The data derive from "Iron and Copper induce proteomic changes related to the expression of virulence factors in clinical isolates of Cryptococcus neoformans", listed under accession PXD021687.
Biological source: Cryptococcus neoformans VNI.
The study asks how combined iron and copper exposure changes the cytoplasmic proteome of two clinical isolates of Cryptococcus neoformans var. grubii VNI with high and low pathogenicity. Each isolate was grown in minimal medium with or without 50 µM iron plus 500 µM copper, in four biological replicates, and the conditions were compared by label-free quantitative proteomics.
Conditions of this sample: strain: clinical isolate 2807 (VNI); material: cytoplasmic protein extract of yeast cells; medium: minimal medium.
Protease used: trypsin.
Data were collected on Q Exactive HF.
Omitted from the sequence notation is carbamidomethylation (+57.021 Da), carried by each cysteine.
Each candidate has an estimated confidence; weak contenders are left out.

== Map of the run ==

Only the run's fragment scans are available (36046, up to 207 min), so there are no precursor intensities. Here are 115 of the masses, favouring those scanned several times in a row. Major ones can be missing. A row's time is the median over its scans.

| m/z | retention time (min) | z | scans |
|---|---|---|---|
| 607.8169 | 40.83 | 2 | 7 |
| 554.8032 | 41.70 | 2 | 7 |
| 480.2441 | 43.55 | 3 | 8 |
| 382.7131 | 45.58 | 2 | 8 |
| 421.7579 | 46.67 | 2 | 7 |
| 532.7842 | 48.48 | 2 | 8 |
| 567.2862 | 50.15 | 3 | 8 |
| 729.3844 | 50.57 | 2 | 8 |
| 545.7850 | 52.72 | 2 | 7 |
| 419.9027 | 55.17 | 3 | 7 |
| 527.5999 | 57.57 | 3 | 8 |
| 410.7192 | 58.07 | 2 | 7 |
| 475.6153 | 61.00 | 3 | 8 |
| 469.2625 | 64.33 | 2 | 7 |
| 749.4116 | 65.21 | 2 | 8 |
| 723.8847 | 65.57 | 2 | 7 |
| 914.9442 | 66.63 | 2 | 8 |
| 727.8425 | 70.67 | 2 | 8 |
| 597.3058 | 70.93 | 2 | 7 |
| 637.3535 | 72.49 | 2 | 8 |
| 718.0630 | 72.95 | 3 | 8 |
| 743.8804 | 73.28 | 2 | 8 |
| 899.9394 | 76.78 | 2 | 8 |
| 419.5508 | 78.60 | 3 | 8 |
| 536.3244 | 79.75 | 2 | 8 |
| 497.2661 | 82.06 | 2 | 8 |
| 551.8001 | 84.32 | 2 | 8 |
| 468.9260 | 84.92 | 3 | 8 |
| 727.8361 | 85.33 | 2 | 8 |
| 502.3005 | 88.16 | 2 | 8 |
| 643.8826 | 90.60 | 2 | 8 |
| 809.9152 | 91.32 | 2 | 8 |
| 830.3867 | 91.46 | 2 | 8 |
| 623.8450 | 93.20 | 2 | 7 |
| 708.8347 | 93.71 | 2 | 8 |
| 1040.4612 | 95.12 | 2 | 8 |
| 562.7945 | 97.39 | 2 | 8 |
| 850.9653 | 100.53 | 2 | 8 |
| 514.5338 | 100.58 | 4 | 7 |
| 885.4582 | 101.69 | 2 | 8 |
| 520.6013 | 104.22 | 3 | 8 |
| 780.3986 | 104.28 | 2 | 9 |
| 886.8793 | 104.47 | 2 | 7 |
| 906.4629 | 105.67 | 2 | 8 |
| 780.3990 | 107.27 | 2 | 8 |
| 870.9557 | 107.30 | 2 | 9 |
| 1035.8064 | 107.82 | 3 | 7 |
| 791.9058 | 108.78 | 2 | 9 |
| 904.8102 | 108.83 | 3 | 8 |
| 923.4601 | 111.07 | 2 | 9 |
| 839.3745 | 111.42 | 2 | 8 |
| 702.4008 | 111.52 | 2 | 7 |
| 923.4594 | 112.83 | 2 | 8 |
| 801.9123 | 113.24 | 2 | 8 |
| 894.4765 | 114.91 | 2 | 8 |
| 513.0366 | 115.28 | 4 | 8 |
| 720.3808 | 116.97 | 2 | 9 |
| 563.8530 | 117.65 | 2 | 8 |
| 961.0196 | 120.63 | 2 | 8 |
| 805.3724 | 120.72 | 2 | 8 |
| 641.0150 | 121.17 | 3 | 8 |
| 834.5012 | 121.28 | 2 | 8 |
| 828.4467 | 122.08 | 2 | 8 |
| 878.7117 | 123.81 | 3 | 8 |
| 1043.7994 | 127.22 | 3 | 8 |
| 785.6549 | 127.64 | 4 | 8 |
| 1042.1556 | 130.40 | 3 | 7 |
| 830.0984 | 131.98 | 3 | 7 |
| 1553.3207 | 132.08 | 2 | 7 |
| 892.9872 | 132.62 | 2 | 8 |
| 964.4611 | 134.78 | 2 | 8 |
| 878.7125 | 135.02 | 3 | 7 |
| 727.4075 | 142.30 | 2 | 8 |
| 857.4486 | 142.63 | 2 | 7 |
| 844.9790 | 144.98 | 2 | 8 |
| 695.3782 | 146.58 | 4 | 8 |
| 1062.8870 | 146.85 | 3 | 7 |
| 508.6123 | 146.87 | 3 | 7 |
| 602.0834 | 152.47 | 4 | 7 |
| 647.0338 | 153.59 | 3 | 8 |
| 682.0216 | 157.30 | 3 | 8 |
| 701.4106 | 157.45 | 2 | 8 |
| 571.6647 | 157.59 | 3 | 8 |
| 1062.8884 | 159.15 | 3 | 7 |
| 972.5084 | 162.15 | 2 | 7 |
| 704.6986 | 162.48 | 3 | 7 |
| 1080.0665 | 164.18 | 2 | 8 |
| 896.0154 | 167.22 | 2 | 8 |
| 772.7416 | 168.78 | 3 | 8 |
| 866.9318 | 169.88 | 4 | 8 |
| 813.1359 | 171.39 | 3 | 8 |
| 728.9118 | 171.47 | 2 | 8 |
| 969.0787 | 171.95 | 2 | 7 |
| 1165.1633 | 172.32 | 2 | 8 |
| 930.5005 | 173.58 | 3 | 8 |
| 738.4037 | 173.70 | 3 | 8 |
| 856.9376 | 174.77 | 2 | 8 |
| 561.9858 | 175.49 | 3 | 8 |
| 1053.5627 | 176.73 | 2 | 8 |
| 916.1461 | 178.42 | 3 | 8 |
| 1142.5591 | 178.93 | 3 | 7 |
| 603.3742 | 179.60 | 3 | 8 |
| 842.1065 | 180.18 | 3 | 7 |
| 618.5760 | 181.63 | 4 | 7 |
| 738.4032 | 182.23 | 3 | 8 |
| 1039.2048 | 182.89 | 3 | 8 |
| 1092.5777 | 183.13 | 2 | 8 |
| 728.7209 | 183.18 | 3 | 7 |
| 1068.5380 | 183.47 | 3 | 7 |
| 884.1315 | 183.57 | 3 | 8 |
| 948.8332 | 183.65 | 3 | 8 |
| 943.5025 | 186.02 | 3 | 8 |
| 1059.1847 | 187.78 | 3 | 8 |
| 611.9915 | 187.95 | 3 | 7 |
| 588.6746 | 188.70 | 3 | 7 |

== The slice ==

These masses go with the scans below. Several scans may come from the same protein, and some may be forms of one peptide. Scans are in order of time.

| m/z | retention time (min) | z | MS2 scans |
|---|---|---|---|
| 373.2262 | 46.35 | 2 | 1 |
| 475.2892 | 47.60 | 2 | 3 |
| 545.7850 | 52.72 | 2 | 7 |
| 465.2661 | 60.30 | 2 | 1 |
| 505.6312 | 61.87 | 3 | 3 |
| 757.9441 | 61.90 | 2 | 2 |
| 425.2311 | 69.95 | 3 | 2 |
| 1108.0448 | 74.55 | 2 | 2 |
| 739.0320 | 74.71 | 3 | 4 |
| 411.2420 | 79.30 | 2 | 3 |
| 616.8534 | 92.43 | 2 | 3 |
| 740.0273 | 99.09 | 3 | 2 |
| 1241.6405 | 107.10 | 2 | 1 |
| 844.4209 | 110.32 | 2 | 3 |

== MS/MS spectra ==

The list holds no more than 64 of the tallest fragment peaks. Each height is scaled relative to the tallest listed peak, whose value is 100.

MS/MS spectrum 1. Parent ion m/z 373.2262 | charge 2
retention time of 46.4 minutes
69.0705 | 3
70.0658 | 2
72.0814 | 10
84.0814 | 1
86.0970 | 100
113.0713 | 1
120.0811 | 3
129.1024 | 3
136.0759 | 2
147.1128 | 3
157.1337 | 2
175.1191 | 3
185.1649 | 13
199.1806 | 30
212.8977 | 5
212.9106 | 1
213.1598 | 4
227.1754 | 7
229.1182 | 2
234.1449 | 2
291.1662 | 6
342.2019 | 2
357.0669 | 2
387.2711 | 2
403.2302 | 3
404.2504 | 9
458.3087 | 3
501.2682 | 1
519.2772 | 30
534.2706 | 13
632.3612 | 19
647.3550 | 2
Best match: ILDLGSK
Match probability: 0.95
From: ATP-dependent RNA helicase VAD1 (VAD1, Q58Z64)
What each peak is: 84.0814 K-NH3 immonium, 86.0970 L/I immonium, 129.1024 y1-H2O, 147.1128 y1, 199.1806 a2, 227.1754 b2, 229.1182 int LD, 234.1449 y2, 291.1662 y3, 342.2019 b3, 404.2504 y4, 501.2682 y5-H2O, 519.2772 y5, 632.3612 y6

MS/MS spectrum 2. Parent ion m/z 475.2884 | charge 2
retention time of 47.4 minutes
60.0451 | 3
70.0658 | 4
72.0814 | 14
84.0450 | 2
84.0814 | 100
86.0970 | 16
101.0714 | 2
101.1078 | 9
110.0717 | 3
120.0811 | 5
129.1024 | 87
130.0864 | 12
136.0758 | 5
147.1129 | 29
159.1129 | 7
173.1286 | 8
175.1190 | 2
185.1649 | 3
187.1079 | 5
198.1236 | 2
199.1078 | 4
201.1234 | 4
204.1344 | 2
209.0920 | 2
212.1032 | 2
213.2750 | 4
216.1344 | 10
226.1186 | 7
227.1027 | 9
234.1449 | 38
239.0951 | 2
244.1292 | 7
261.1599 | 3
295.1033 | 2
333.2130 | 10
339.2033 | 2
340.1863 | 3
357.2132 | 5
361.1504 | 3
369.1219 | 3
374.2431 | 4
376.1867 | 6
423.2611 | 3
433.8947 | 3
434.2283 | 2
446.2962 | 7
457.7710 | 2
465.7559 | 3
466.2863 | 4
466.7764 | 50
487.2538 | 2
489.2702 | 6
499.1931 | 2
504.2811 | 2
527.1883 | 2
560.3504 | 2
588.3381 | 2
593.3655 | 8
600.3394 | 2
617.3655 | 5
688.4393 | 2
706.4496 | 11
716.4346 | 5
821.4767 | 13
Best match: KDLFLVSK
Match probability: 0.99
From: Oxidoreductase (CNAG_03983, J9VH48)
What each peak is: 60.0451 S immonium, 72.0814 V immonium, 84.0814 K-NH3 immonium, 86.0970 L/I immonium, 101.1078 a1, 120.0811 F immonium, 129.1024 y1-H2O, 130.0864 y1-NH3, 147.1129 y1, 159.1129 int VS-CO, 187.1079 int VS, 216.1344 a2, 226.1186 b2-H2O, 227.1027 b2-NH3, 234.1449 y2, 244.1292 b2, 261.1599 int LF, 333.2130 y3, 339.2033 b3-H2O, 340.1863 b3-NH3, 357.2132 b3, 374.2431 int LFL, 376.1867 int DLF, 446.2962 y4, 466.2863 parent-H2O^2, 466.7764 parent-NH3^2, 487.2538 b4-NH3, 489.2702 int DLFL, 504.2811 b4, 593.3655 y5, 600.3394 b5-NH3, 617.3655 b5, 688.4393 y6-H2O, 706.4496 y6, 716.4346 b6, 821.4767 y7

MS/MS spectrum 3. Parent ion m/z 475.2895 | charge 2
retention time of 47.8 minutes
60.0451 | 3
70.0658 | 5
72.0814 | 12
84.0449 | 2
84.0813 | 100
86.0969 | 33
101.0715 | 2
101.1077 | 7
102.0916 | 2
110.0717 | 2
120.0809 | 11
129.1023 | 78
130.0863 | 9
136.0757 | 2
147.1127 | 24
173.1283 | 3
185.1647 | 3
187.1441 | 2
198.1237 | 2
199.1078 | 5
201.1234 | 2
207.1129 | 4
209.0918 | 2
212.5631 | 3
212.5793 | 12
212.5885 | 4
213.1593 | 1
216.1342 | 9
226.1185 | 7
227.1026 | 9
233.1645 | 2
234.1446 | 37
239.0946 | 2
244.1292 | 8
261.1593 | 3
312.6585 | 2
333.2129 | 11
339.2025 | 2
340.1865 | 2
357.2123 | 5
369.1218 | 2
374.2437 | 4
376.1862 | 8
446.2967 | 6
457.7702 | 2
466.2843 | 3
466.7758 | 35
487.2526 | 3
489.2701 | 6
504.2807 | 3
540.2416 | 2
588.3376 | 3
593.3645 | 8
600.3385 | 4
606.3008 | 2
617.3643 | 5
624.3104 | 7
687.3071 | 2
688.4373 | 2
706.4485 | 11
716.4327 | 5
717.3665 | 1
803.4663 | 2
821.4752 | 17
The same precursor as scan 2 and at about the same time. Shared peaks include that scan's b6, y1, y2, y3, y4, y5, y6 and y7.
Best match: KDLFLVSK
Match probability: 0.99
From: Oxidoreductase (CNAG_03983, J9VH48)
What each peak is: 60.0451 S immonium, 72.0814 V immonium, 84.0813 K-NH3 immonium, 86.0969 L/I immonium, 101.1077 a1, 120.0809 F immonium, 129.1023 y1-H2O, 130.0863 y1-NH3, 147.1127 y1, 185.1647 int LV-CO, 213.1593 int LV, 216.1342 a2, 226.1185 b2-H2O, 227.1026 b2-NH3, 233.1645 int LF-CO, 234.1446 y2, 244.1292 b2, 261.1593 int LF, 333.2129 y3, 339.2025 b3-H2O, 340.1865 b3-NH3, 357.2123 b3, 374.2437 int LFL, 376.1862 int DLF, 446.2967 y4, 466.2843 parent-H2O^2, 466.7758 parent-NH3^2, 487.2526 b4-NH3, 489.2701 int DLFL, 504.2807 b4, 593.3645 y5, 600.3385 b5-NH3, 617.3643 b5, 688.4373 y6-H2O, 706.4485 y6, 716.4327 b6, 803.4663 b7, 821.4752 y7

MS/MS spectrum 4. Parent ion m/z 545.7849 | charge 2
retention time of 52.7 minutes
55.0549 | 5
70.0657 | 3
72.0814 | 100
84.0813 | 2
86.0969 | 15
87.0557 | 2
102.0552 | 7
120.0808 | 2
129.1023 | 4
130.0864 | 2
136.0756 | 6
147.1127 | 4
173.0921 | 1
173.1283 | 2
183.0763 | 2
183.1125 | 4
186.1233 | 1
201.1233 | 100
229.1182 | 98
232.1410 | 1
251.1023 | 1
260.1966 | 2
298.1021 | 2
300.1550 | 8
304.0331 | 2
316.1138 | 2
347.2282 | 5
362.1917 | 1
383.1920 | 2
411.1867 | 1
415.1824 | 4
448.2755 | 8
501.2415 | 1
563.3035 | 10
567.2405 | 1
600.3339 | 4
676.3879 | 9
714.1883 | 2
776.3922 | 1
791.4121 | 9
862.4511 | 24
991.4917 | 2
Best match: VEADLDTSLK
Match probability: 0.99
From: Oxidoreductase (CNAG_03983, J9VH48)
What each peak is: 72.0814 V immonium, 84.0813 K-NH3 immonium, 86.0969 L/I immonium, 102.0552 E immonium, 129.1023 y1-H2O, 130.0864 y1-NH3, 147.1127 y1, 201.1233 a2, 229.1182 b2, 260.1966 y2, 298.1021 int EAD-H2O, 300.1550 b3, 316.1138 int EAD, 347.2282 y3, 415.1824 b4, 448.2755 y4, 563.3035 y5, 676.3879 y6, 791.4121 y7, 862.4511 y8, 991.4917 y9

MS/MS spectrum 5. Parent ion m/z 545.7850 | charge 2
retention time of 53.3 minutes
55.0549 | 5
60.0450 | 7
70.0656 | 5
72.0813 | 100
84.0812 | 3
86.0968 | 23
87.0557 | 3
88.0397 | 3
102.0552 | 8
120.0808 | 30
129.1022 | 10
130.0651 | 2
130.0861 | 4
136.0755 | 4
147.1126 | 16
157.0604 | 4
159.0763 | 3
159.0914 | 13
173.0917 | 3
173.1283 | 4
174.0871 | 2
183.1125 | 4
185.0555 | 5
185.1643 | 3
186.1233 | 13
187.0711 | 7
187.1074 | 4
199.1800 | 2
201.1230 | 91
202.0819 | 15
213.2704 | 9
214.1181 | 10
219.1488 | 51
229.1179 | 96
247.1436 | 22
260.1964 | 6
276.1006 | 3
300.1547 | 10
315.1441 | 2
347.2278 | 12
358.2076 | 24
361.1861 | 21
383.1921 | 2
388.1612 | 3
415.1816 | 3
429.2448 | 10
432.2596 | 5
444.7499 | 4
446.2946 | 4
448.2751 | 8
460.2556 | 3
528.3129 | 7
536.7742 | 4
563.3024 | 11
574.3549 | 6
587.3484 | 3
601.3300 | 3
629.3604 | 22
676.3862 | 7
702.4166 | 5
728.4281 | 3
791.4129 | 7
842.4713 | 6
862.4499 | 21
The same precursor as scan 4. Shared peaks include scan 4's y1, y2, y3, y4, y5, y6, y7 and y8.
Best match: VEADLDTSLK
Match probability: 0.99
From: Oxidoreductase (CNAG_03983, J9VH48)
What each peak is: 60.0450 S immonium, 72.0813 V immonium, 84.0812 K-NH3 immonium, 86.0968 L/I immonium, 88.0397 D immonium, 102.0552 E immonium, 129.1022 y1-H2O, 130.0861 y1-NH3, 147.1126 y1, 159.0763 int AD-CO, 187.0711 int AD, 201.1230 a2, 229.1179 b2, 260.1964 y2, 300.1547 b3, 347.2278 y3, 415.1816 b4, 448.2751 y4, 536.7742 parent-H2O^2, 563.3024 y5, 676.3862 y6, 791.4129 y7, 862.4499 y8
Apparently also in the isolation window: FVNVTVAPGGK (2+), giving 247.1436 b2, 358.2076 y4, 361.1861 b3, 429.2448 y5, 460.2556 b4, 528.3129 y6, 629.3604 y7, 728.4281 y8, 842.4713 y9

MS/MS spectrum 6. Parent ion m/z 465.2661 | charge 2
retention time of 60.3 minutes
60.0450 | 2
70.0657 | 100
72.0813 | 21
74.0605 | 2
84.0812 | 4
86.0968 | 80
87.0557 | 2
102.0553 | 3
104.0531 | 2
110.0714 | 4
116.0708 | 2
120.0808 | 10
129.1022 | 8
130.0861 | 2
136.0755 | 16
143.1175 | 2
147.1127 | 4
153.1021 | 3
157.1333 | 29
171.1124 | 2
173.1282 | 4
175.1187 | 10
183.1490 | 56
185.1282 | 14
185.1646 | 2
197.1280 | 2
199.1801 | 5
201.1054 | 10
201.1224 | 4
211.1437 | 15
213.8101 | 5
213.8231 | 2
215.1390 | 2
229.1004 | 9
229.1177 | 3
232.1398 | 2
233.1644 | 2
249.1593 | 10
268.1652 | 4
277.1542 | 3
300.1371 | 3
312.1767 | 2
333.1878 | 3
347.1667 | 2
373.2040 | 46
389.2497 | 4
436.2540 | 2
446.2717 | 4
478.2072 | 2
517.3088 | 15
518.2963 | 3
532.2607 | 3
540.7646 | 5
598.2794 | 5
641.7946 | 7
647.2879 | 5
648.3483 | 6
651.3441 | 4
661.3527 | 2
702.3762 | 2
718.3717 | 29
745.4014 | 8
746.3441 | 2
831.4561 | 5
Best match: AIPMALTGR
Match probability: 0.99
From: ATP-dependent RNA helicase VAD1 (VAD1, Q58Z64)
What each peak is: 70.0657 P immonium, 74.0605 T immonium, 86.0968 L/I immonium, 104.0531 M immonium, 157.1333 a2, 175.1187 y1, 183.1490 int IP-CO, 185.1282 b2, 197.1280 int LT-H2O, 201.1054 int PM-CO, 211.1437 int IP, 215.1390 int LT, 229.1004 int PM, 232.1398 y2, 300.1371 int PMA, 333.1878 y3, 373.2040 y7^2, 446.2717 y4, 517.3088 y5, 648.3483 y6, 745.4014 y7

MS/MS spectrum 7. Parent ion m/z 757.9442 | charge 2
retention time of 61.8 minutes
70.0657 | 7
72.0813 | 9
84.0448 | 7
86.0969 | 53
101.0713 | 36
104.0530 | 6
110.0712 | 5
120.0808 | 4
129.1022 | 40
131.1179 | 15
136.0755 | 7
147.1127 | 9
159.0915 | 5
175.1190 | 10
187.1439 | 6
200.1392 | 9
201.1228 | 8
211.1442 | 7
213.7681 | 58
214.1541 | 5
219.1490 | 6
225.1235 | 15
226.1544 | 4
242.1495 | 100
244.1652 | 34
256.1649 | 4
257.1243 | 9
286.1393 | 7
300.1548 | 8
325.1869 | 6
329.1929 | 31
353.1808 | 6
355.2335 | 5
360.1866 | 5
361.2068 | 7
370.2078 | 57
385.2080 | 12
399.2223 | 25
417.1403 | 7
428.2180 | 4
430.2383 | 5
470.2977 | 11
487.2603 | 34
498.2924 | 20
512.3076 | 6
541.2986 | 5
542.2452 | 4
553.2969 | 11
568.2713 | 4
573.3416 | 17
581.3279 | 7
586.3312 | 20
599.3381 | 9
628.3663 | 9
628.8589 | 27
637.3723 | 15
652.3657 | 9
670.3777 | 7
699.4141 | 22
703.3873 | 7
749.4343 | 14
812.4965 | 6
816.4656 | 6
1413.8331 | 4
Best match: LQQPVHILVGTPGR
Match probability: 0.99
From: ATP-dependent RNA helicase VAD1 (VAD1, Q58Z64)
What each peak is: 70.0657 P immonium, 72.0813 V immonium, 84.0448 Q-NH3 immonium, 86.0969 L/I immonium, 101.0713 Q immonium, 110.0712 H immonium, 175.1190 y1, 214.1541 a2, 225.1235 b2-NH3, 242.1495 b2, 257.1243 int QQ, 325.1869 int QPV, 329.1929 y3, 353.1808 b3-NH3, 370.2078 b3, 430.2383 y4, 487.2603 y5, 573.3416 y11^2, 586.3312 y6, 628.3663 y12-H2O^2, 628.8589 y12-NH3^2, 637.3723 y12^2, 699.4141 y7, 703.3873 b6, 749.4343 parent-NH3^2, 812.4965 y8, 816.4656 b7

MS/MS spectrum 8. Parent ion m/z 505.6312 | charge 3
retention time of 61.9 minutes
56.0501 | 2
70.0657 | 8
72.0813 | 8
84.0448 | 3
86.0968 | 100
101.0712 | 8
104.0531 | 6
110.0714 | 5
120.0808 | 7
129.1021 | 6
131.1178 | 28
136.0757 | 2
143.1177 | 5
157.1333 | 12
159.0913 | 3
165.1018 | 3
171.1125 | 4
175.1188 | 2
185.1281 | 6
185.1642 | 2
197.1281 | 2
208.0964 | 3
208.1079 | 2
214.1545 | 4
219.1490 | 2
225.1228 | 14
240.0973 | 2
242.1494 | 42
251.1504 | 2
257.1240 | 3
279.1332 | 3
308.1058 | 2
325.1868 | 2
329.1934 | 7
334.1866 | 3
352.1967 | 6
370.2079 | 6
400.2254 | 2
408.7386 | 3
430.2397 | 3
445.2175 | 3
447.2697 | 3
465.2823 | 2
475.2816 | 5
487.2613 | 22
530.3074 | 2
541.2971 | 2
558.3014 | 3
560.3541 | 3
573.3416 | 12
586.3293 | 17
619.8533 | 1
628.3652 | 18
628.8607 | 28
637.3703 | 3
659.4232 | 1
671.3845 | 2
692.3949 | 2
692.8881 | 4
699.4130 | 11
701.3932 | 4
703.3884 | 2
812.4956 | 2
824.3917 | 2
Same neutral mass as scan 7, at another charge and at about the same time. The peaks in common include that scan's y3, y4, y5, y6, y7, y8, y11^2 and y12^2.
Best match: LQQPVHILVGTPGR
Match probability: 0.99
From: ATP-dependent RNA helicase VAD1 (VAD1, Q58Z64)
What each peak is: 70.0657 P immonium, 72.0813 V immonium, 84.0448 Q-NH3 immonium, 86.0968 L/I immonium, 101.0712 Q immonium, 110.0714 H immonium, 165.1018 y3^2, 175.1188 y1, 197.1281 int PV, 214.1545 a2, 225.1228 b2-NH3, 242.1494 b2, 251.1504 int HI, 257.1240 int QQ, 325.1868 int QPV, 329.1934 y3, 334.1866 int PVH, 352.1967 b6^2, 370.2079 b3, 400.2254 b7-NH3^2, 408.7386 b7^2, 430.2397 y4, 447.2697 int PVHI, 465.2823 b8^2, 475.2816 y9^2, 487.2613 y5, 560.3541 int PVHIL, 573.3416 y11^2, 586.3293 y6, 628.3652 y12-H2O^2, 628.8607 y12-NH3^2, 637.3703 y12^2, 659.4232 int PVHILV, 692.3949 y13-H2O^2, 692.8881 y13-NH3^2, 699.4130 y7, 701.3932 y13^2, 703.3884 b6, 812.4956 y8

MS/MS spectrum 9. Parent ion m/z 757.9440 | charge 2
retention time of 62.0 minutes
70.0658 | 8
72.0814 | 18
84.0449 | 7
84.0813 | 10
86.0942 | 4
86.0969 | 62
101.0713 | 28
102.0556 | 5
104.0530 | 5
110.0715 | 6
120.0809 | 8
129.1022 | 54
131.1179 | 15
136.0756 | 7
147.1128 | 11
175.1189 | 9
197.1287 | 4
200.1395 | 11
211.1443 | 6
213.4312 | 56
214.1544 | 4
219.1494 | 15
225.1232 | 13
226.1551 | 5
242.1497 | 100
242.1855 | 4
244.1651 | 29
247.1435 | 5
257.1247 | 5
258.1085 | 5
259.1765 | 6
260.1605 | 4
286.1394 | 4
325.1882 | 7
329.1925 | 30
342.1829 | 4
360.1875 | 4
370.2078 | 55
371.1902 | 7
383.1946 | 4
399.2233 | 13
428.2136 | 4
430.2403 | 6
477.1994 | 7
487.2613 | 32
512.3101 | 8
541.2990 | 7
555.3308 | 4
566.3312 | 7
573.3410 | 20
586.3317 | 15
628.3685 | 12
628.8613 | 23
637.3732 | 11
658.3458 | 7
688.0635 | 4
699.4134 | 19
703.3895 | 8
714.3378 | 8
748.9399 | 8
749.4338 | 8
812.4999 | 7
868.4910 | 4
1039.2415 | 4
The same precursor as scan 7 and at about the same time. Recurring here: scan 7's y3, y4, y5, y6, y7, y8, y11^2 and y12^2.
Best match: LQQPVHILVGTPGR
Match probability: 0.99
From: ATP-dependent RNA helicase VAD1 (VAD1, Q58Z64)
What each peak is: 70.0658 P immonium, 72.0814 V immonium, 84.0449 Q-NH3 immonium, 86.0969 L/I immonium, 101.0713 Q immonium, 110.0715 H immonium, 175.1189 y1, 197.1287 int PV, 214.1544 a2, 225.1232 b2-NH3, 242.1497 b2, 257.1247 int QQ, 325.1882 int QPV, 329.1925 y3, 370.2078 b3, 430.2403 y4, 487.2613 y5, 566.3312 b5, 573.3410 y11^2, 586.3317 y6, 628.3685 y12-H2O^2, 628.8613 y12-NH3^2, 637.3732 y12^2, 699.4134 y7, 703.3895 b6, 748.9399 parent-H2O^2, 749.4338 parent-NH3^2, 812.4999 y8

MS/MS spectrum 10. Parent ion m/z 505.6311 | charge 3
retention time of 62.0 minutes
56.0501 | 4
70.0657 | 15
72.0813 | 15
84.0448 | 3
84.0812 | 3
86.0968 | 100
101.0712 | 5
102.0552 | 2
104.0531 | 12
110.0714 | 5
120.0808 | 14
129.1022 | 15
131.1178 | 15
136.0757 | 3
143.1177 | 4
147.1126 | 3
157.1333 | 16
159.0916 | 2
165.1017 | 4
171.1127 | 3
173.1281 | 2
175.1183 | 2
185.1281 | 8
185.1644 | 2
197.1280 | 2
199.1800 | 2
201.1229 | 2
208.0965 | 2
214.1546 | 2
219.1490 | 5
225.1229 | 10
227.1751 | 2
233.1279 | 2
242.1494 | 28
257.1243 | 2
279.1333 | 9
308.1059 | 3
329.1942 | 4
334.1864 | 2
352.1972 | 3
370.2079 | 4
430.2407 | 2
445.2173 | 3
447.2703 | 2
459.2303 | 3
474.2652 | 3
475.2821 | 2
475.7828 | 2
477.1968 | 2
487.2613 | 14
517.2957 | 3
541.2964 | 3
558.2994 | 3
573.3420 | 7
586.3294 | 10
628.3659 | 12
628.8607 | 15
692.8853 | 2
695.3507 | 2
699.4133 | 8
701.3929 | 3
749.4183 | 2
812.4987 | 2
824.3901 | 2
The same precursor as scan 8 and at about the same time. Recurring here: scan 8's y3^2, y4, y5, y6, y7, y8, y9^2 and y11^2.
Best match: LQQPVHILVGTPGR
Match probability: 0.99
From: ATP-dependent RNA helicase VAD1 (VAD1, Q58Z64)
What each peak is: 70.0657 P immonium, 72.0813 V immonium, 84.0448 Q-NH3 immonium, 86.0968 L/I immonium, 101.0712 Q immonium, 110.0714 H immonium, 165.1017 y3^2, 175.1183 y1, 197.1280 int PV, 199.1800 int IL-CO, 214.1546 a2, 225.1229 b2-NH3, 227.1751 int IL, 242.1494 b2, 257.1243 int QQ, 329.1942 y3, 334.1864 int PVH, 352.1972 b6^2, 370.2079 b3, 430.2407 y4, 447.2703 int PVHI, 475.2821 y9^2, 475.7828 y9^2 13C, 487.2613 y5, 573.3420 y11^2, 586.3294 y6, 628.3659 y12-H2O^2, 628.8607 y12-NH3^2, 692.8853 y13-NH3^2, 699.4133 y7, 812.4987 y8

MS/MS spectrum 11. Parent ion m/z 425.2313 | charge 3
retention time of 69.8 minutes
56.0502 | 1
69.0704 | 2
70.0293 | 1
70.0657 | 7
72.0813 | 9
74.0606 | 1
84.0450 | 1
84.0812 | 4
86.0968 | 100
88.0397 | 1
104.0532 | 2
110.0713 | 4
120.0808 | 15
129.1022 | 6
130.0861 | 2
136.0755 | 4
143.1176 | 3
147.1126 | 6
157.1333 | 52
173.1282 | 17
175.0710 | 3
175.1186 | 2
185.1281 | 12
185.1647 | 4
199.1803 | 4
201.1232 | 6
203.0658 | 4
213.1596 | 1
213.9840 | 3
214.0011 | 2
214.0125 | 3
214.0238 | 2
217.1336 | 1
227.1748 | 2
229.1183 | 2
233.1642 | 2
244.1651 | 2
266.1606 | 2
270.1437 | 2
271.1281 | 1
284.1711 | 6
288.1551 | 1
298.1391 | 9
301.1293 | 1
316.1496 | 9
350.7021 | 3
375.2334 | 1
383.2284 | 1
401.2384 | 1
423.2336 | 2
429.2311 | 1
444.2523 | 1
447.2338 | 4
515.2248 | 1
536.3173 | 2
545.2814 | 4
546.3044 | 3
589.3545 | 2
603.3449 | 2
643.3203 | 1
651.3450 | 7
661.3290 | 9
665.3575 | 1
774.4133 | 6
Best match: no reliable match

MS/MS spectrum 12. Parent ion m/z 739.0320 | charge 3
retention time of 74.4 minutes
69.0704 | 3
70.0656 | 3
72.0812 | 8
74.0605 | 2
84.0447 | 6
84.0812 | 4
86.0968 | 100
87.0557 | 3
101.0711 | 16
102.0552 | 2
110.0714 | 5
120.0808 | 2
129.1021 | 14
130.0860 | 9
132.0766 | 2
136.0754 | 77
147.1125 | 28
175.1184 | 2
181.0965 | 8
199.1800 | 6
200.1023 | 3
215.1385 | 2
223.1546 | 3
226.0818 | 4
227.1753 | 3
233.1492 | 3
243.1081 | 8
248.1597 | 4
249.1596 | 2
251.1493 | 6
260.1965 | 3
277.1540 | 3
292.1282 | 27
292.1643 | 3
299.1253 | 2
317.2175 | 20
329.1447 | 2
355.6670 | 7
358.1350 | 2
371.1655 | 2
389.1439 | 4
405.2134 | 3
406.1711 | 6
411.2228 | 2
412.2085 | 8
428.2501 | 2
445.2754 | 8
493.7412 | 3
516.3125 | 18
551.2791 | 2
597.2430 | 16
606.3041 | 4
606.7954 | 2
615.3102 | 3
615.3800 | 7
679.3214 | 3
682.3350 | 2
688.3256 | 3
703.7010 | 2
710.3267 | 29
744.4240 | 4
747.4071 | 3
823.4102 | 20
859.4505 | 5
Best match: HIDCALIYQNQDEVAQGIK
Match probability: 0.99
From: Oxidoreductase (CNAG_03983, J9VH48)
What each peak is: 72.0812 V immonium, 74.0605 y1^2, 84.0447 E-H2O immonium, 84.0812 K-NH3 immonium, 86.0968 L/I immonium, 87.0557 N immonium, 101.0711 Q immonium, 102.0552 E immonium, 110.0714 H immonium, 129.1021 y1-H2O, 130.0860 y1-NH3, 136.0754 Y immonium, 147.1125 y1, 199.1800 int LI-CO, 200.1023 int AQ, 223.1546 a2, 227.1753 int LI, 243.1081 int QN, 249.1596 int IY-CO, 251.1493 b2, 260.1965 y2, 277.1540 int IY, 292.1282 int YQ, 299.1253 b5^2, 317.2175 y3, 355.6670 b6^2, 358.1350 int NQD, 371.1655 int QNQ, 405.2134 int IYQ, 406.1711 int YQN, 412.2085 b7^2, 428.2501 y4-NH3, 445.2754 y4, 493.7412 b8^2, 516.3125 y5, 551.2791 y10^2, 597.2430 b5, 606.3041 y11-H2O^2, 606.7954 y11-NH3^2, 615.3102 y11^2, 615.3800 y6, 682.3350 a6, 688.3256 y12-NH3^2, 710.3267 b6, 744.4240 y7, 823.4102 b7, 859.4505 y8

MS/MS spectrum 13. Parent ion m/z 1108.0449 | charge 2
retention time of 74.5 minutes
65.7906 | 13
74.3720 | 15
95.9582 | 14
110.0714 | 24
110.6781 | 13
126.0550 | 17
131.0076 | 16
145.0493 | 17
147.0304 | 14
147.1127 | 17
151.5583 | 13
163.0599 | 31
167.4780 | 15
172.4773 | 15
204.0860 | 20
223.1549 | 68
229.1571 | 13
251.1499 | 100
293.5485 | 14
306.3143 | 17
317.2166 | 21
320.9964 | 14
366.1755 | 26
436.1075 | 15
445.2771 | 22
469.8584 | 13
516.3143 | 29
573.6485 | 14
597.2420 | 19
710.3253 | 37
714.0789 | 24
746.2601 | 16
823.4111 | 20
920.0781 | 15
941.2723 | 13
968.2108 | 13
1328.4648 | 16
The same neutral mass as scan 12, in a different charge state and at about the same time. The peaks in common include that scan's b2, b5, b6, b7, y1, y3, y4 and y5.
Best match: HIDCALIYQNQDEVAQGIK
Match probability: 0.99
From: Oxidoreductase (CNAG_03983, J9VH48)
What each peak is: 110.0714 H immonium, 147.1127 y1, 223.1549 a2, 251.1499 b2, 317.2166 y3, 366.1755 b3, 445.2771 y4, 516.3143 y5, 597.2420 b5, 710.3253 b6, 823.4111 b7

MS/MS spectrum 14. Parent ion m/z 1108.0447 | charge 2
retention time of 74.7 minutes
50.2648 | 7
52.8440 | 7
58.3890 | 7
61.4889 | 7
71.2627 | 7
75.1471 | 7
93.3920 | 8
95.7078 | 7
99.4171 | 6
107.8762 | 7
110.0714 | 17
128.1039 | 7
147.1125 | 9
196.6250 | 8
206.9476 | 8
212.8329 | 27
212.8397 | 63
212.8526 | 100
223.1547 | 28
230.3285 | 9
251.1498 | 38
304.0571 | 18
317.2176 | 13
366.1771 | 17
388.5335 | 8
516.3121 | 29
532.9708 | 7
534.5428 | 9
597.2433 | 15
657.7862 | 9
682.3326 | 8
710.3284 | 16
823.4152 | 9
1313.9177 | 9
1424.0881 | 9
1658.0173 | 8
Same precursor as scan 13 and at about the same time. Shared peaks include scan 13's b2, b3, b5, b6, b7, y1, y3 and y5.
Best match: HIDCALIYQNQDEVAQGIK
Match probability: 0.90
From: Oxidoreductase (CNAG_03983, J9VH48)
What each peak is: 110.0714 H immonium, 147.1125 y1, 223.1547 a2, 251.1498 b2, 317.2176 y3, 366.1771 b3, 516.3121 y5, 597.2433 b5, 682.3326 a6, 710.3284 b6, 823.4152 b7

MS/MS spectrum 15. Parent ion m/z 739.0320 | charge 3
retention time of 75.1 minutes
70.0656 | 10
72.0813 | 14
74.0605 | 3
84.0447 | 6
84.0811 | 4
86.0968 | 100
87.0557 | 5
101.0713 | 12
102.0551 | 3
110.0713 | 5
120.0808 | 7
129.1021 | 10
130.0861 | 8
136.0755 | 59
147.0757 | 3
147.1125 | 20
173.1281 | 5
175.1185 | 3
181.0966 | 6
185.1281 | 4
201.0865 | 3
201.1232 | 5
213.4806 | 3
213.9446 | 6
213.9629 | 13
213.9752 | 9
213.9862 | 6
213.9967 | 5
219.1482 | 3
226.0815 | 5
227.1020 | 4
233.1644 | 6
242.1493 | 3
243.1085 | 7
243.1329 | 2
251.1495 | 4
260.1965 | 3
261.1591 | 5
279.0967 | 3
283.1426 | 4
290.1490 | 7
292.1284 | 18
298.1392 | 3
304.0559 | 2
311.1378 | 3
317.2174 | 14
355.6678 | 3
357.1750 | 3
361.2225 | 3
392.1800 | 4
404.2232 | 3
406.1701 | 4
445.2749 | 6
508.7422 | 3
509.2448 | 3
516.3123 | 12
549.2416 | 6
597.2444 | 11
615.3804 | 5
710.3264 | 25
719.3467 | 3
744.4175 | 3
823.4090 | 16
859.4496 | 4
The same precursor as scan 12. The peaks in common include that scan's y1^2, y2, y3, y4, y5, y6, y7 and y8.
Best match: HIDCALIYQNQDEVAQGIK
Match probability: 0.99
From: Oxidoreductase (CNAG_03983, J9VH48)
What each peak is: 72.0813 V immonium, 74.0605 y1^2, 84.0447 E-H2O immonium, 84.0811 K-NH3 immonium, 86.0968 L/I immonium, 87.0557 N immonium, 101.0713 Q immonium, 102.0551 E immonium, 110.0713 H immonium, 129.1021 y1-H2O, 130.0861 y1-NH3, 136.0755 Y immonium, 147.1125 y1, 185.1281 int AL, 243.1085 int QN, 251.1495 b2, 260.1965 y2, 292.1284 int YQ, 317.2174 y3, 355.6678 b6^2, 406.1701 int YQN, 445.2749 y4, 516.3123 y5, 597.2444 b5, 615.3804 y6, 710.3264 b6, 744.4175 y7, 823.4090 b7, 859.4496 y8

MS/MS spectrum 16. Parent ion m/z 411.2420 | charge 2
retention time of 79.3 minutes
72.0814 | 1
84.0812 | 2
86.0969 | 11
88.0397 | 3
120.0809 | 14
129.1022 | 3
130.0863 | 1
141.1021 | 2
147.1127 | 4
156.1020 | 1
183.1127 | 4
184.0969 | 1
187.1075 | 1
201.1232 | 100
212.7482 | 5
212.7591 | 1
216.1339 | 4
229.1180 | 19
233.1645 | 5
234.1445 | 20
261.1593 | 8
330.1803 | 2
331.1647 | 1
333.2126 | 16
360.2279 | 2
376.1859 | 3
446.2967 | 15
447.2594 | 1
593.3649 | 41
Against scan 2, the neutral mass is about 128.09 Da lighter. Recurring here: that scan's y1, y2, y3, y4 and y5. Moved by the same mass: scan 2's b3 to 229.1180 (b2 here), b4 to 376.1859 (b3 here).
Best match: DLFLVSK
Match probability: 0.99
From: Oxidoreductase (CNAG_03983, J9VH48)
What each peak is: 72.0814 V immonium, 84.0812 K-NH3 immonium, 86.0969 L/I immonium, 88.0397 a1, 120.0809 F immonium, 129.1022 y1-H2O, 130.0863 y1-NH3, 147.1127 y1, 187.1075 int VS, 201.1232 a2, 216.1339 y2-H2O, 229.1180 b2, 233.1645 int LF-CO, 234.1445 y2, 261.1593 int LF, 333.2126 y3, 360.2279 int FLV, 376.1859 b3, 446.2967 y4, 447.2594 int FLVS, 593.3649 y5

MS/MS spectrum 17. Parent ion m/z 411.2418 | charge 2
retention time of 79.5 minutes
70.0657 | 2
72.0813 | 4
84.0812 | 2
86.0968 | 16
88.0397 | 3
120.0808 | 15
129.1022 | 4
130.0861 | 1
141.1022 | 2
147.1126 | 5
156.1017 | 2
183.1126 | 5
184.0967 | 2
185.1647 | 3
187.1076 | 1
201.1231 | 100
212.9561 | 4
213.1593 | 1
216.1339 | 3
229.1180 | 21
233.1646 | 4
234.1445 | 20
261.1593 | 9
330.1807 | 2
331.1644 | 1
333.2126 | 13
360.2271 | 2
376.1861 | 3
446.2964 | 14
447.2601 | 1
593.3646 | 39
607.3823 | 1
The same precursor as scan 16 and at about the same time. Recurring here: that scan's b2, b3, y1, y2, y3, y4 and y5.
Best match: DLFLVSK
Match probability: 0.99
From: Oxidoreductase (CNAG_03983, J9VH48)
What each peak is: 72.0813 V immonium, 84.0812 K-NH3 immonium, 86.0968 L/I immonium, 88.0397 a1, 120.0808 F immonium, 129.1022 y1-H2O, 130.0861 y1-NH3, 147.1126 y1, 185.1647 int LV-CO, 187.1076 int VS, 201.1231 a2, 213.1593 int LV, 216.1339 y2-H2O, 229.1180 b2, 233.1646 int LF-CO, 234.1445 y2, 261.1593 int LF, 333.2126 y3, 360.2271 int FLV, 376.1861 b3, 446.2964 y4, 447.2601 int FLVS, 593.3646 y5

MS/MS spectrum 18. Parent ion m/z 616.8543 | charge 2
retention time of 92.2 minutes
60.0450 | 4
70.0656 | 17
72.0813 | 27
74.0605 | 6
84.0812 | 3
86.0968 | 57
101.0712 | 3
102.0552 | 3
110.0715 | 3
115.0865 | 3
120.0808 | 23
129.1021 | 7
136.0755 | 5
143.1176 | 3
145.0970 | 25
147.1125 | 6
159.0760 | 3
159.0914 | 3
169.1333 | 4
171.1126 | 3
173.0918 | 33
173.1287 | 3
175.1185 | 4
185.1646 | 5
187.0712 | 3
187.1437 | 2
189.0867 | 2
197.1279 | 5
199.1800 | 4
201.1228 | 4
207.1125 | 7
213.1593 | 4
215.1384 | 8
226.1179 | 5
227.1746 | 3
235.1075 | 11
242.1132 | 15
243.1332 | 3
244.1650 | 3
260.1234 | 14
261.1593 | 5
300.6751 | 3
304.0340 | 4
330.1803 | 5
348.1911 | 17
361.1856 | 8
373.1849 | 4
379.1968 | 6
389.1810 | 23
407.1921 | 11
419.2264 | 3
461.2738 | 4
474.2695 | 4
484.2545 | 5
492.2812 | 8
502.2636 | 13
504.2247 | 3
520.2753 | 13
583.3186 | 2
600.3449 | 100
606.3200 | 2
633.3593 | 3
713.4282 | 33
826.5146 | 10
Best match: TASFIIPTLNR
Match probability: 0.99
From: ATP-dependent RNA helicase VAD1 (VAD1, Q58Z64)
What each peak is: 60.0450 S immonium, 70.0656 P immonium, 74.0605 a1, 86.0968 L/I immonium, 120.0808 F immonium, 145.0970 a2, 159.0760 int AS, 173.0918 b2, 175.1185 y1, 187.1437 int TL-CO, 197.1279 int TL-H2O, 199.1800 int II-CO, 207.1125 int SF-CO, 215.1384 int TL, 227.1746 int II, 235.1075 int SF, 242.1132 b3-H2O, 260.1234 b3, 261.1593 int FI, 300.6751 y5^2, 330.1803 int SFI-H2O, 348.1911 int SFI, 379.1968 a4, 389.1810 b4-H2O, 407.1921 b4, 419.2264 int ASFI, 461.2738 int SFII, 492.2812 a5, 502.2636 b5-H2O, 520.2753 b5, 583.3186 y5-NH3, 600.3449 y5, 633.3593 b6, 713.4282 y6, 826.5146 y7

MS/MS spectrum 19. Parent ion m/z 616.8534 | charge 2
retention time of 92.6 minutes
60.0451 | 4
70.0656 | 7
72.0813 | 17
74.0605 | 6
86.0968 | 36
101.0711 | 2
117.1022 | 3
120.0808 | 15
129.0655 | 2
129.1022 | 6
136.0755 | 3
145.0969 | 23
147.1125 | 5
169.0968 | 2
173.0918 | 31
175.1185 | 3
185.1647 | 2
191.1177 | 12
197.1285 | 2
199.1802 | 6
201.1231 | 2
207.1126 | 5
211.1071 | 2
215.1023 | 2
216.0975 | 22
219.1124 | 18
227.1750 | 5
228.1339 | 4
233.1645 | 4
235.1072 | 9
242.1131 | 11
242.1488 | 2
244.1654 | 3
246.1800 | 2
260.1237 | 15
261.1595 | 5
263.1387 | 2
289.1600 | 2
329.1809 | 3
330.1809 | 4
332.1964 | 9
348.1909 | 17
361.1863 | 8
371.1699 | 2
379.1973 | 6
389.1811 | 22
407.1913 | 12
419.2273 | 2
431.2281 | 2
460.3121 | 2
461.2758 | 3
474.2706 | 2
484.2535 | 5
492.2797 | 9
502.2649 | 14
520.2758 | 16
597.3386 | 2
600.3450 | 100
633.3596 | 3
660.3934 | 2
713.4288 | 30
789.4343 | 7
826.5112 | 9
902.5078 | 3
The same precursor as scan 18 and at about the same time. Shared peaks include scan 18's b3, b4, b5, b6, y1, y5, y6 and y7.
Best match: TASFIIPTLNR
Match probability: 0.99
From: ATP-dependent RNA helicase VAD1 (VAD1, Q58Z64)
What each peak is: 60.0451 S immonium, 70.0656 P immonium, 74.0605 a1, 86.0968 L/I immonium, 120.0808 F immonium, 145.0969 a2, 173.0918 b2, 175.1185 y1, 199.1802 int II-CO, 207.1126 int SF-CO, 227.1750 int II, 228.1339 int LN, 233.1645 int FI-CO, 235.1072 int SF, 242.1131 b3-H2O, 260.1237 b3, 261.1595 int FI, 289.1600 y2, 329.1809 int TLN, 330.1809 int SFI-H2O, 348.1909 int SFI, 379.1973 a4, 389.1811 b4-H2O, 407.1913 b4, 419.2273 int ASFI, 461.2758 int SFII, 492.2797 a5, 502.2649 b5-H2O, 520.2758 b5, 600.3450 y5, 633.3596 b6, 713.4288 y6, 826.5112 y7
Apparently also in the isolation window: AFLIEEATIVK (2+), giving 147.1125 y1, 219.1124 b2, 246.1800 y2, 332.1964 b3, 460.3121 y4, 660.3934 y6, 789.4343 y7

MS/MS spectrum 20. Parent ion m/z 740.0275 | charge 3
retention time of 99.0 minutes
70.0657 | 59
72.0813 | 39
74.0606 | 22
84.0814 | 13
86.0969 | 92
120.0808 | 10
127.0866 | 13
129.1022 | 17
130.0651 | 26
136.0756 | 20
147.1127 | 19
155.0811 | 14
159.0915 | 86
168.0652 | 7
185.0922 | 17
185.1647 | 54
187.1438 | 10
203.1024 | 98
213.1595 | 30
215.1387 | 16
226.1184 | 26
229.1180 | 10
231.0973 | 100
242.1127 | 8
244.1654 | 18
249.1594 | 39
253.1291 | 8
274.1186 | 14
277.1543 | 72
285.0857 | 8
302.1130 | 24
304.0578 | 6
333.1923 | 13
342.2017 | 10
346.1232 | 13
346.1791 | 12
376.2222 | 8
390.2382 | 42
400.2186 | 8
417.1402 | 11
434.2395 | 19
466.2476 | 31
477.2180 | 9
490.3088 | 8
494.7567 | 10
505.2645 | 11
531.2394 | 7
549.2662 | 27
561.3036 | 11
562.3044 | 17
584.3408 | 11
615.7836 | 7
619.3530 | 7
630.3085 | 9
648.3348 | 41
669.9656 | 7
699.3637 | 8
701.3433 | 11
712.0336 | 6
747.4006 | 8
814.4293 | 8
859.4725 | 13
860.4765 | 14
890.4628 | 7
Best match: TEDGKVAIDWDGPSVVDTWK
Match probability: 0.99
From: Oxidoreductase (CNAG_03983, J9VH48)
What each peak is: 70.0657 P immonium, 72.0813 V immonium, 74.0606 y1^2, 84.0814 K-NH3 immonium, 86.0969 L/I immonium, 127.0866 int GP-CO, 129.1022 y1-H2O, 147.1127 y1, 155.0811 int GP, 159.0915 W immonium, 185.0922 int PS, 203.1024 a2, 229.1180 int ID, 231.0973 b2, 242.1127 int GPS, 274.1186 int DW-CO, 302.1130 int DW, 333.1923 y2, 346.1232 b3, 400.2186 int DGKV, 417.1402 int DWD, 434.2395 y3, 466.2476 y8^2, 494.7567 y9^2, 531.2394 b5, 549.2662 y4, 615.7836 b11^2, 630.3085 b6, 648.3348 y5, 701.3433 b7, 747.4006 y6, 814.4293 b8

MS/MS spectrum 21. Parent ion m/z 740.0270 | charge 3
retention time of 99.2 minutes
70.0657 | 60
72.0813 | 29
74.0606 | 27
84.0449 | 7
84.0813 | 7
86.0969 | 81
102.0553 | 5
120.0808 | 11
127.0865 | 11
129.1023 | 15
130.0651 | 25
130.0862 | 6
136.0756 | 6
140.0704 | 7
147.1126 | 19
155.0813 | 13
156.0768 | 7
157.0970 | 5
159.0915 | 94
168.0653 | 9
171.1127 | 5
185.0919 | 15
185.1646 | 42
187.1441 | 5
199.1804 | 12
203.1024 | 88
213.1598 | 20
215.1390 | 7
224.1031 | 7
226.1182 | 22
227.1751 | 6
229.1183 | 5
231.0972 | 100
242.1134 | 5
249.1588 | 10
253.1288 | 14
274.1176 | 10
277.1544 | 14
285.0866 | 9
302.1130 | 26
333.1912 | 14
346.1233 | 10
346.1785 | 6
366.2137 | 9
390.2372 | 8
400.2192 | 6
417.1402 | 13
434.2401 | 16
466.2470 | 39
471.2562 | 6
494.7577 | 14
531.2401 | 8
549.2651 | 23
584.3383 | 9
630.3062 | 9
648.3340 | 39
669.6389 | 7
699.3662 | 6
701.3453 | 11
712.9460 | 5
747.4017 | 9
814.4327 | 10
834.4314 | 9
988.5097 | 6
Same precursor as scan 20 and at about the same time. The peaks in common include that scan's y1^2, y2, y3, y4, y5, y6, y8^2 and y9^2.
Best match: TEDGKVAIDWDGPSVVDTWK
Match probability: 0.99
From: Oxidoreductase (CNAG_03983, J9VH48)
What each peak is: 70.0657 P immonium, 72.0813 V immonium, 74.0606 y1^2, 84.0449 E-H2O immonium, 84.0813 K-NH3 immonium, 86.0969 L/I immonium, 102.0553 E immonium, 127.0865 int GP-CO, 129.1023 y1-H2O, 130.0862 y1-NH3, 147.1126 y1, 155.0813 int GP, 157.0970 int PS-CO, 159.0915 W immonium, 171.1127 int VA, 185.0919 int PS, 203.1024 a2, 224.1031 int GPS-H2O, 229.1183 int ID, 231.0972 b2, 242.1134 int GPS, 274.1176 int DW-CO, 302.1130 int DW, 333.1912 y2, 346.1233 b3, 400.2192 int DGKV, 417.1402 int DWD, 434.2401 y3, 466.2470 y8^2, 494.7577 y9^2, 531.2401 b5, 549.2651 y4, 630.3062 b6, 648.3340 y5, 701.3453 b7, 747.4017 y6, 814.4327 b8, 834.4314 y7, 988.5097 y9

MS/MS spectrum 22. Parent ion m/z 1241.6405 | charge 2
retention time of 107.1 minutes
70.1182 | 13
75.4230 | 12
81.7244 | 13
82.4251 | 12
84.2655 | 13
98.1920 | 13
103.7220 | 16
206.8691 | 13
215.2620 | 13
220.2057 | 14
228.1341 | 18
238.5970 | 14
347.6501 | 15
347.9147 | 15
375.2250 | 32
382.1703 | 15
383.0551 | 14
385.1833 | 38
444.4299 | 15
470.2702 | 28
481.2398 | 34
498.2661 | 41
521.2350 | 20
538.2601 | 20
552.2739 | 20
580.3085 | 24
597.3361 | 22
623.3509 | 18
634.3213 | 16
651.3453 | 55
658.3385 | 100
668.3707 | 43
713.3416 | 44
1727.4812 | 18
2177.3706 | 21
Best match: LNNGVVAPQIGFGTWQAAPGEVEK
Match probability: 0.90
From: Oxidoreductase (CNAG_03983, J9VH48)
What each peak is: 228.1341 b2, 375.2250 y3, 382.1703 b4-NH3, 385.1833 int NNGV, 470.2702 a5, 481.2398 b5-NH3, 498.2661 b5, 580.3085 b6-NH3, 597.3361 b6, 651.3453 b7-NH3, 658.3385 y6, 668.3707 b7

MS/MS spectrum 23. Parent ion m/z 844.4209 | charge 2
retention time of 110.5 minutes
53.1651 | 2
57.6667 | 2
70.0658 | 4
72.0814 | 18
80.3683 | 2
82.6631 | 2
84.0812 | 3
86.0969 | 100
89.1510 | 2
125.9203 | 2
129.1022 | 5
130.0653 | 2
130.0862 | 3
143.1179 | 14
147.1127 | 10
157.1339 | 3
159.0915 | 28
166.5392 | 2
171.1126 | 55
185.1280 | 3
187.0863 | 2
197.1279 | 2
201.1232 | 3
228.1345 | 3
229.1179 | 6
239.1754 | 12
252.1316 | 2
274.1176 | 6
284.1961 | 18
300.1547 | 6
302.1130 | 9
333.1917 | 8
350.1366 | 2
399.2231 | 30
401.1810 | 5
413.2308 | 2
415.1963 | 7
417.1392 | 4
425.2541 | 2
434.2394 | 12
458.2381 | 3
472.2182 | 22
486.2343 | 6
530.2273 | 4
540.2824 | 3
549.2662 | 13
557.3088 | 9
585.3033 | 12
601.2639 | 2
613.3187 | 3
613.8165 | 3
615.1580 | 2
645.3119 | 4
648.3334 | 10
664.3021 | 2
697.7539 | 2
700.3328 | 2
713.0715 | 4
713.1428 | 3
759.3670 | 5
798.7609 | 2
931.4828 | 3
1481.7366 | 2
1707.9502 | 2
Against scan 21, the neutral mass is about 530.23 Da lighter. Shared peaks include that scan's y1, y2, y3, y4 and y5. Shifted by that mass: scan 21's b7 to 171.1126 (b2 here), b8 to 284.1961 (b3 here).
Best match: VAIDWDGPSVVDTWK
Match probability: 0.99
From: Oxidoreductase (CNAG_03983, J9VH48)
What each peak is: 70.0658 P immonium, 72.0814 V immonium, 84.0812 K-NH3 immonium, 86.0969 L/I immonium, 129.1022 y1-H2O, 130.0862 y1-NH3, 143.1179 a2, 147.1127 y1, 157.1339 int AI-CO, 159.0915 W immonium, 171.1126 b2, 185.1280 int AI, 201.1232 int ID-CO, 229.1179 int ID, 274.1176 int DW-CO, 284.1961 b3, 300.1547 int AID, 302.1130 int DW, 333.1917 y2, 399.2231 b4, 415.1963 int IDW, 417.1392 int DWD, 434.2394 y3, 486.2343 int AIDW, 530.2273 int IDWD, 549.2662 y4, 557.3088 a5, 585.3033 b5, 645.3119 y11^2, 648.3334 y5, 700.3328 b6, 759.3670 y13^2, 931.4828 y8

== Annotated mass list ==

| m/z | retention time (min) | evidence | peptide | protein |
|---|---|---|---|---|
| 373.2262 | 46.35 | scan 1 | ILDLGSK | VAD1 |
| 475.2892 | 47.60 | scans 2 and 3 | KDLFLVSK | Oxidoreductase (J9VH48) |
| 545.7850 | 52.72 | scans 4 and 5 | VEADLDTSLK | Oxidoreductase (J9VH48) |
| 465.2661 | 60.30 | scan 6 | AIPMALTGR | VAD1 |
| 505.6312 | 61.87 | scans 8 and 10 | LQQPVHILVGTPGR | VAD1 |
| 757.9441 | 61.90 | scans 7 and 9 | LQQPVHILVGTPGR | VAD1 |
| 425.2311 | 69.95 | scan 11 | no label | - |
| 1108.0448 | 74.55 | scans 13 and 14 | HIDCALIYQNQDEVAQGIK | Oxidoreductase (J9VH48) |
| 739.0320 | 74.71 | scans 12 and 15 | HIDCALIYQNQDEVAQGIK | Oxidoreductase (J9VH48) |
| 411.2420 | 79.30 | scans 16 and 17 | DLFLVSK | Oxidoreductase (J9VH48) |
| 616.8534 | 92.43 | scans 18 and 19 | TASFIIPTLNR | VAD1 |
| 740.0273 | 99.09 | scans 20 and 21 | TEDGKVAIDWDGPSVVDTWK | Oxidoreductase (J9VH48) |
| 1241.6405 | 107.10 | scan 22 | LNNGVVAPQIGFGTWQAAPGEVEK | Oxidoreductase (J9VH48) |
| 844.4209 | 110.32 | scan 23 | VAIDWDGPSVVDTWK | Oxidoreductase (J9VH48) |

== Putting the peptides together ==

- Scans 1, 6, 7, 8, 9, 10, 18 and 19: 4 peptides of ATP-dependent RNA helicase VAD1 (VAD1, Q58Z64). These scans cover residues 66-74, 87-97 and 152-172 of its 616 residues.
- Scans 2, 3, 4, 5, 12, 13, 14, 15, 16, 17, 20, 21, 22 and 23: 7 peptides of Oxidoreductase (CNAG_03983, J9VH48). These scans cover residues 9-32, 44-62, 69-76, 87-96 and 124-143 of its 319 residues.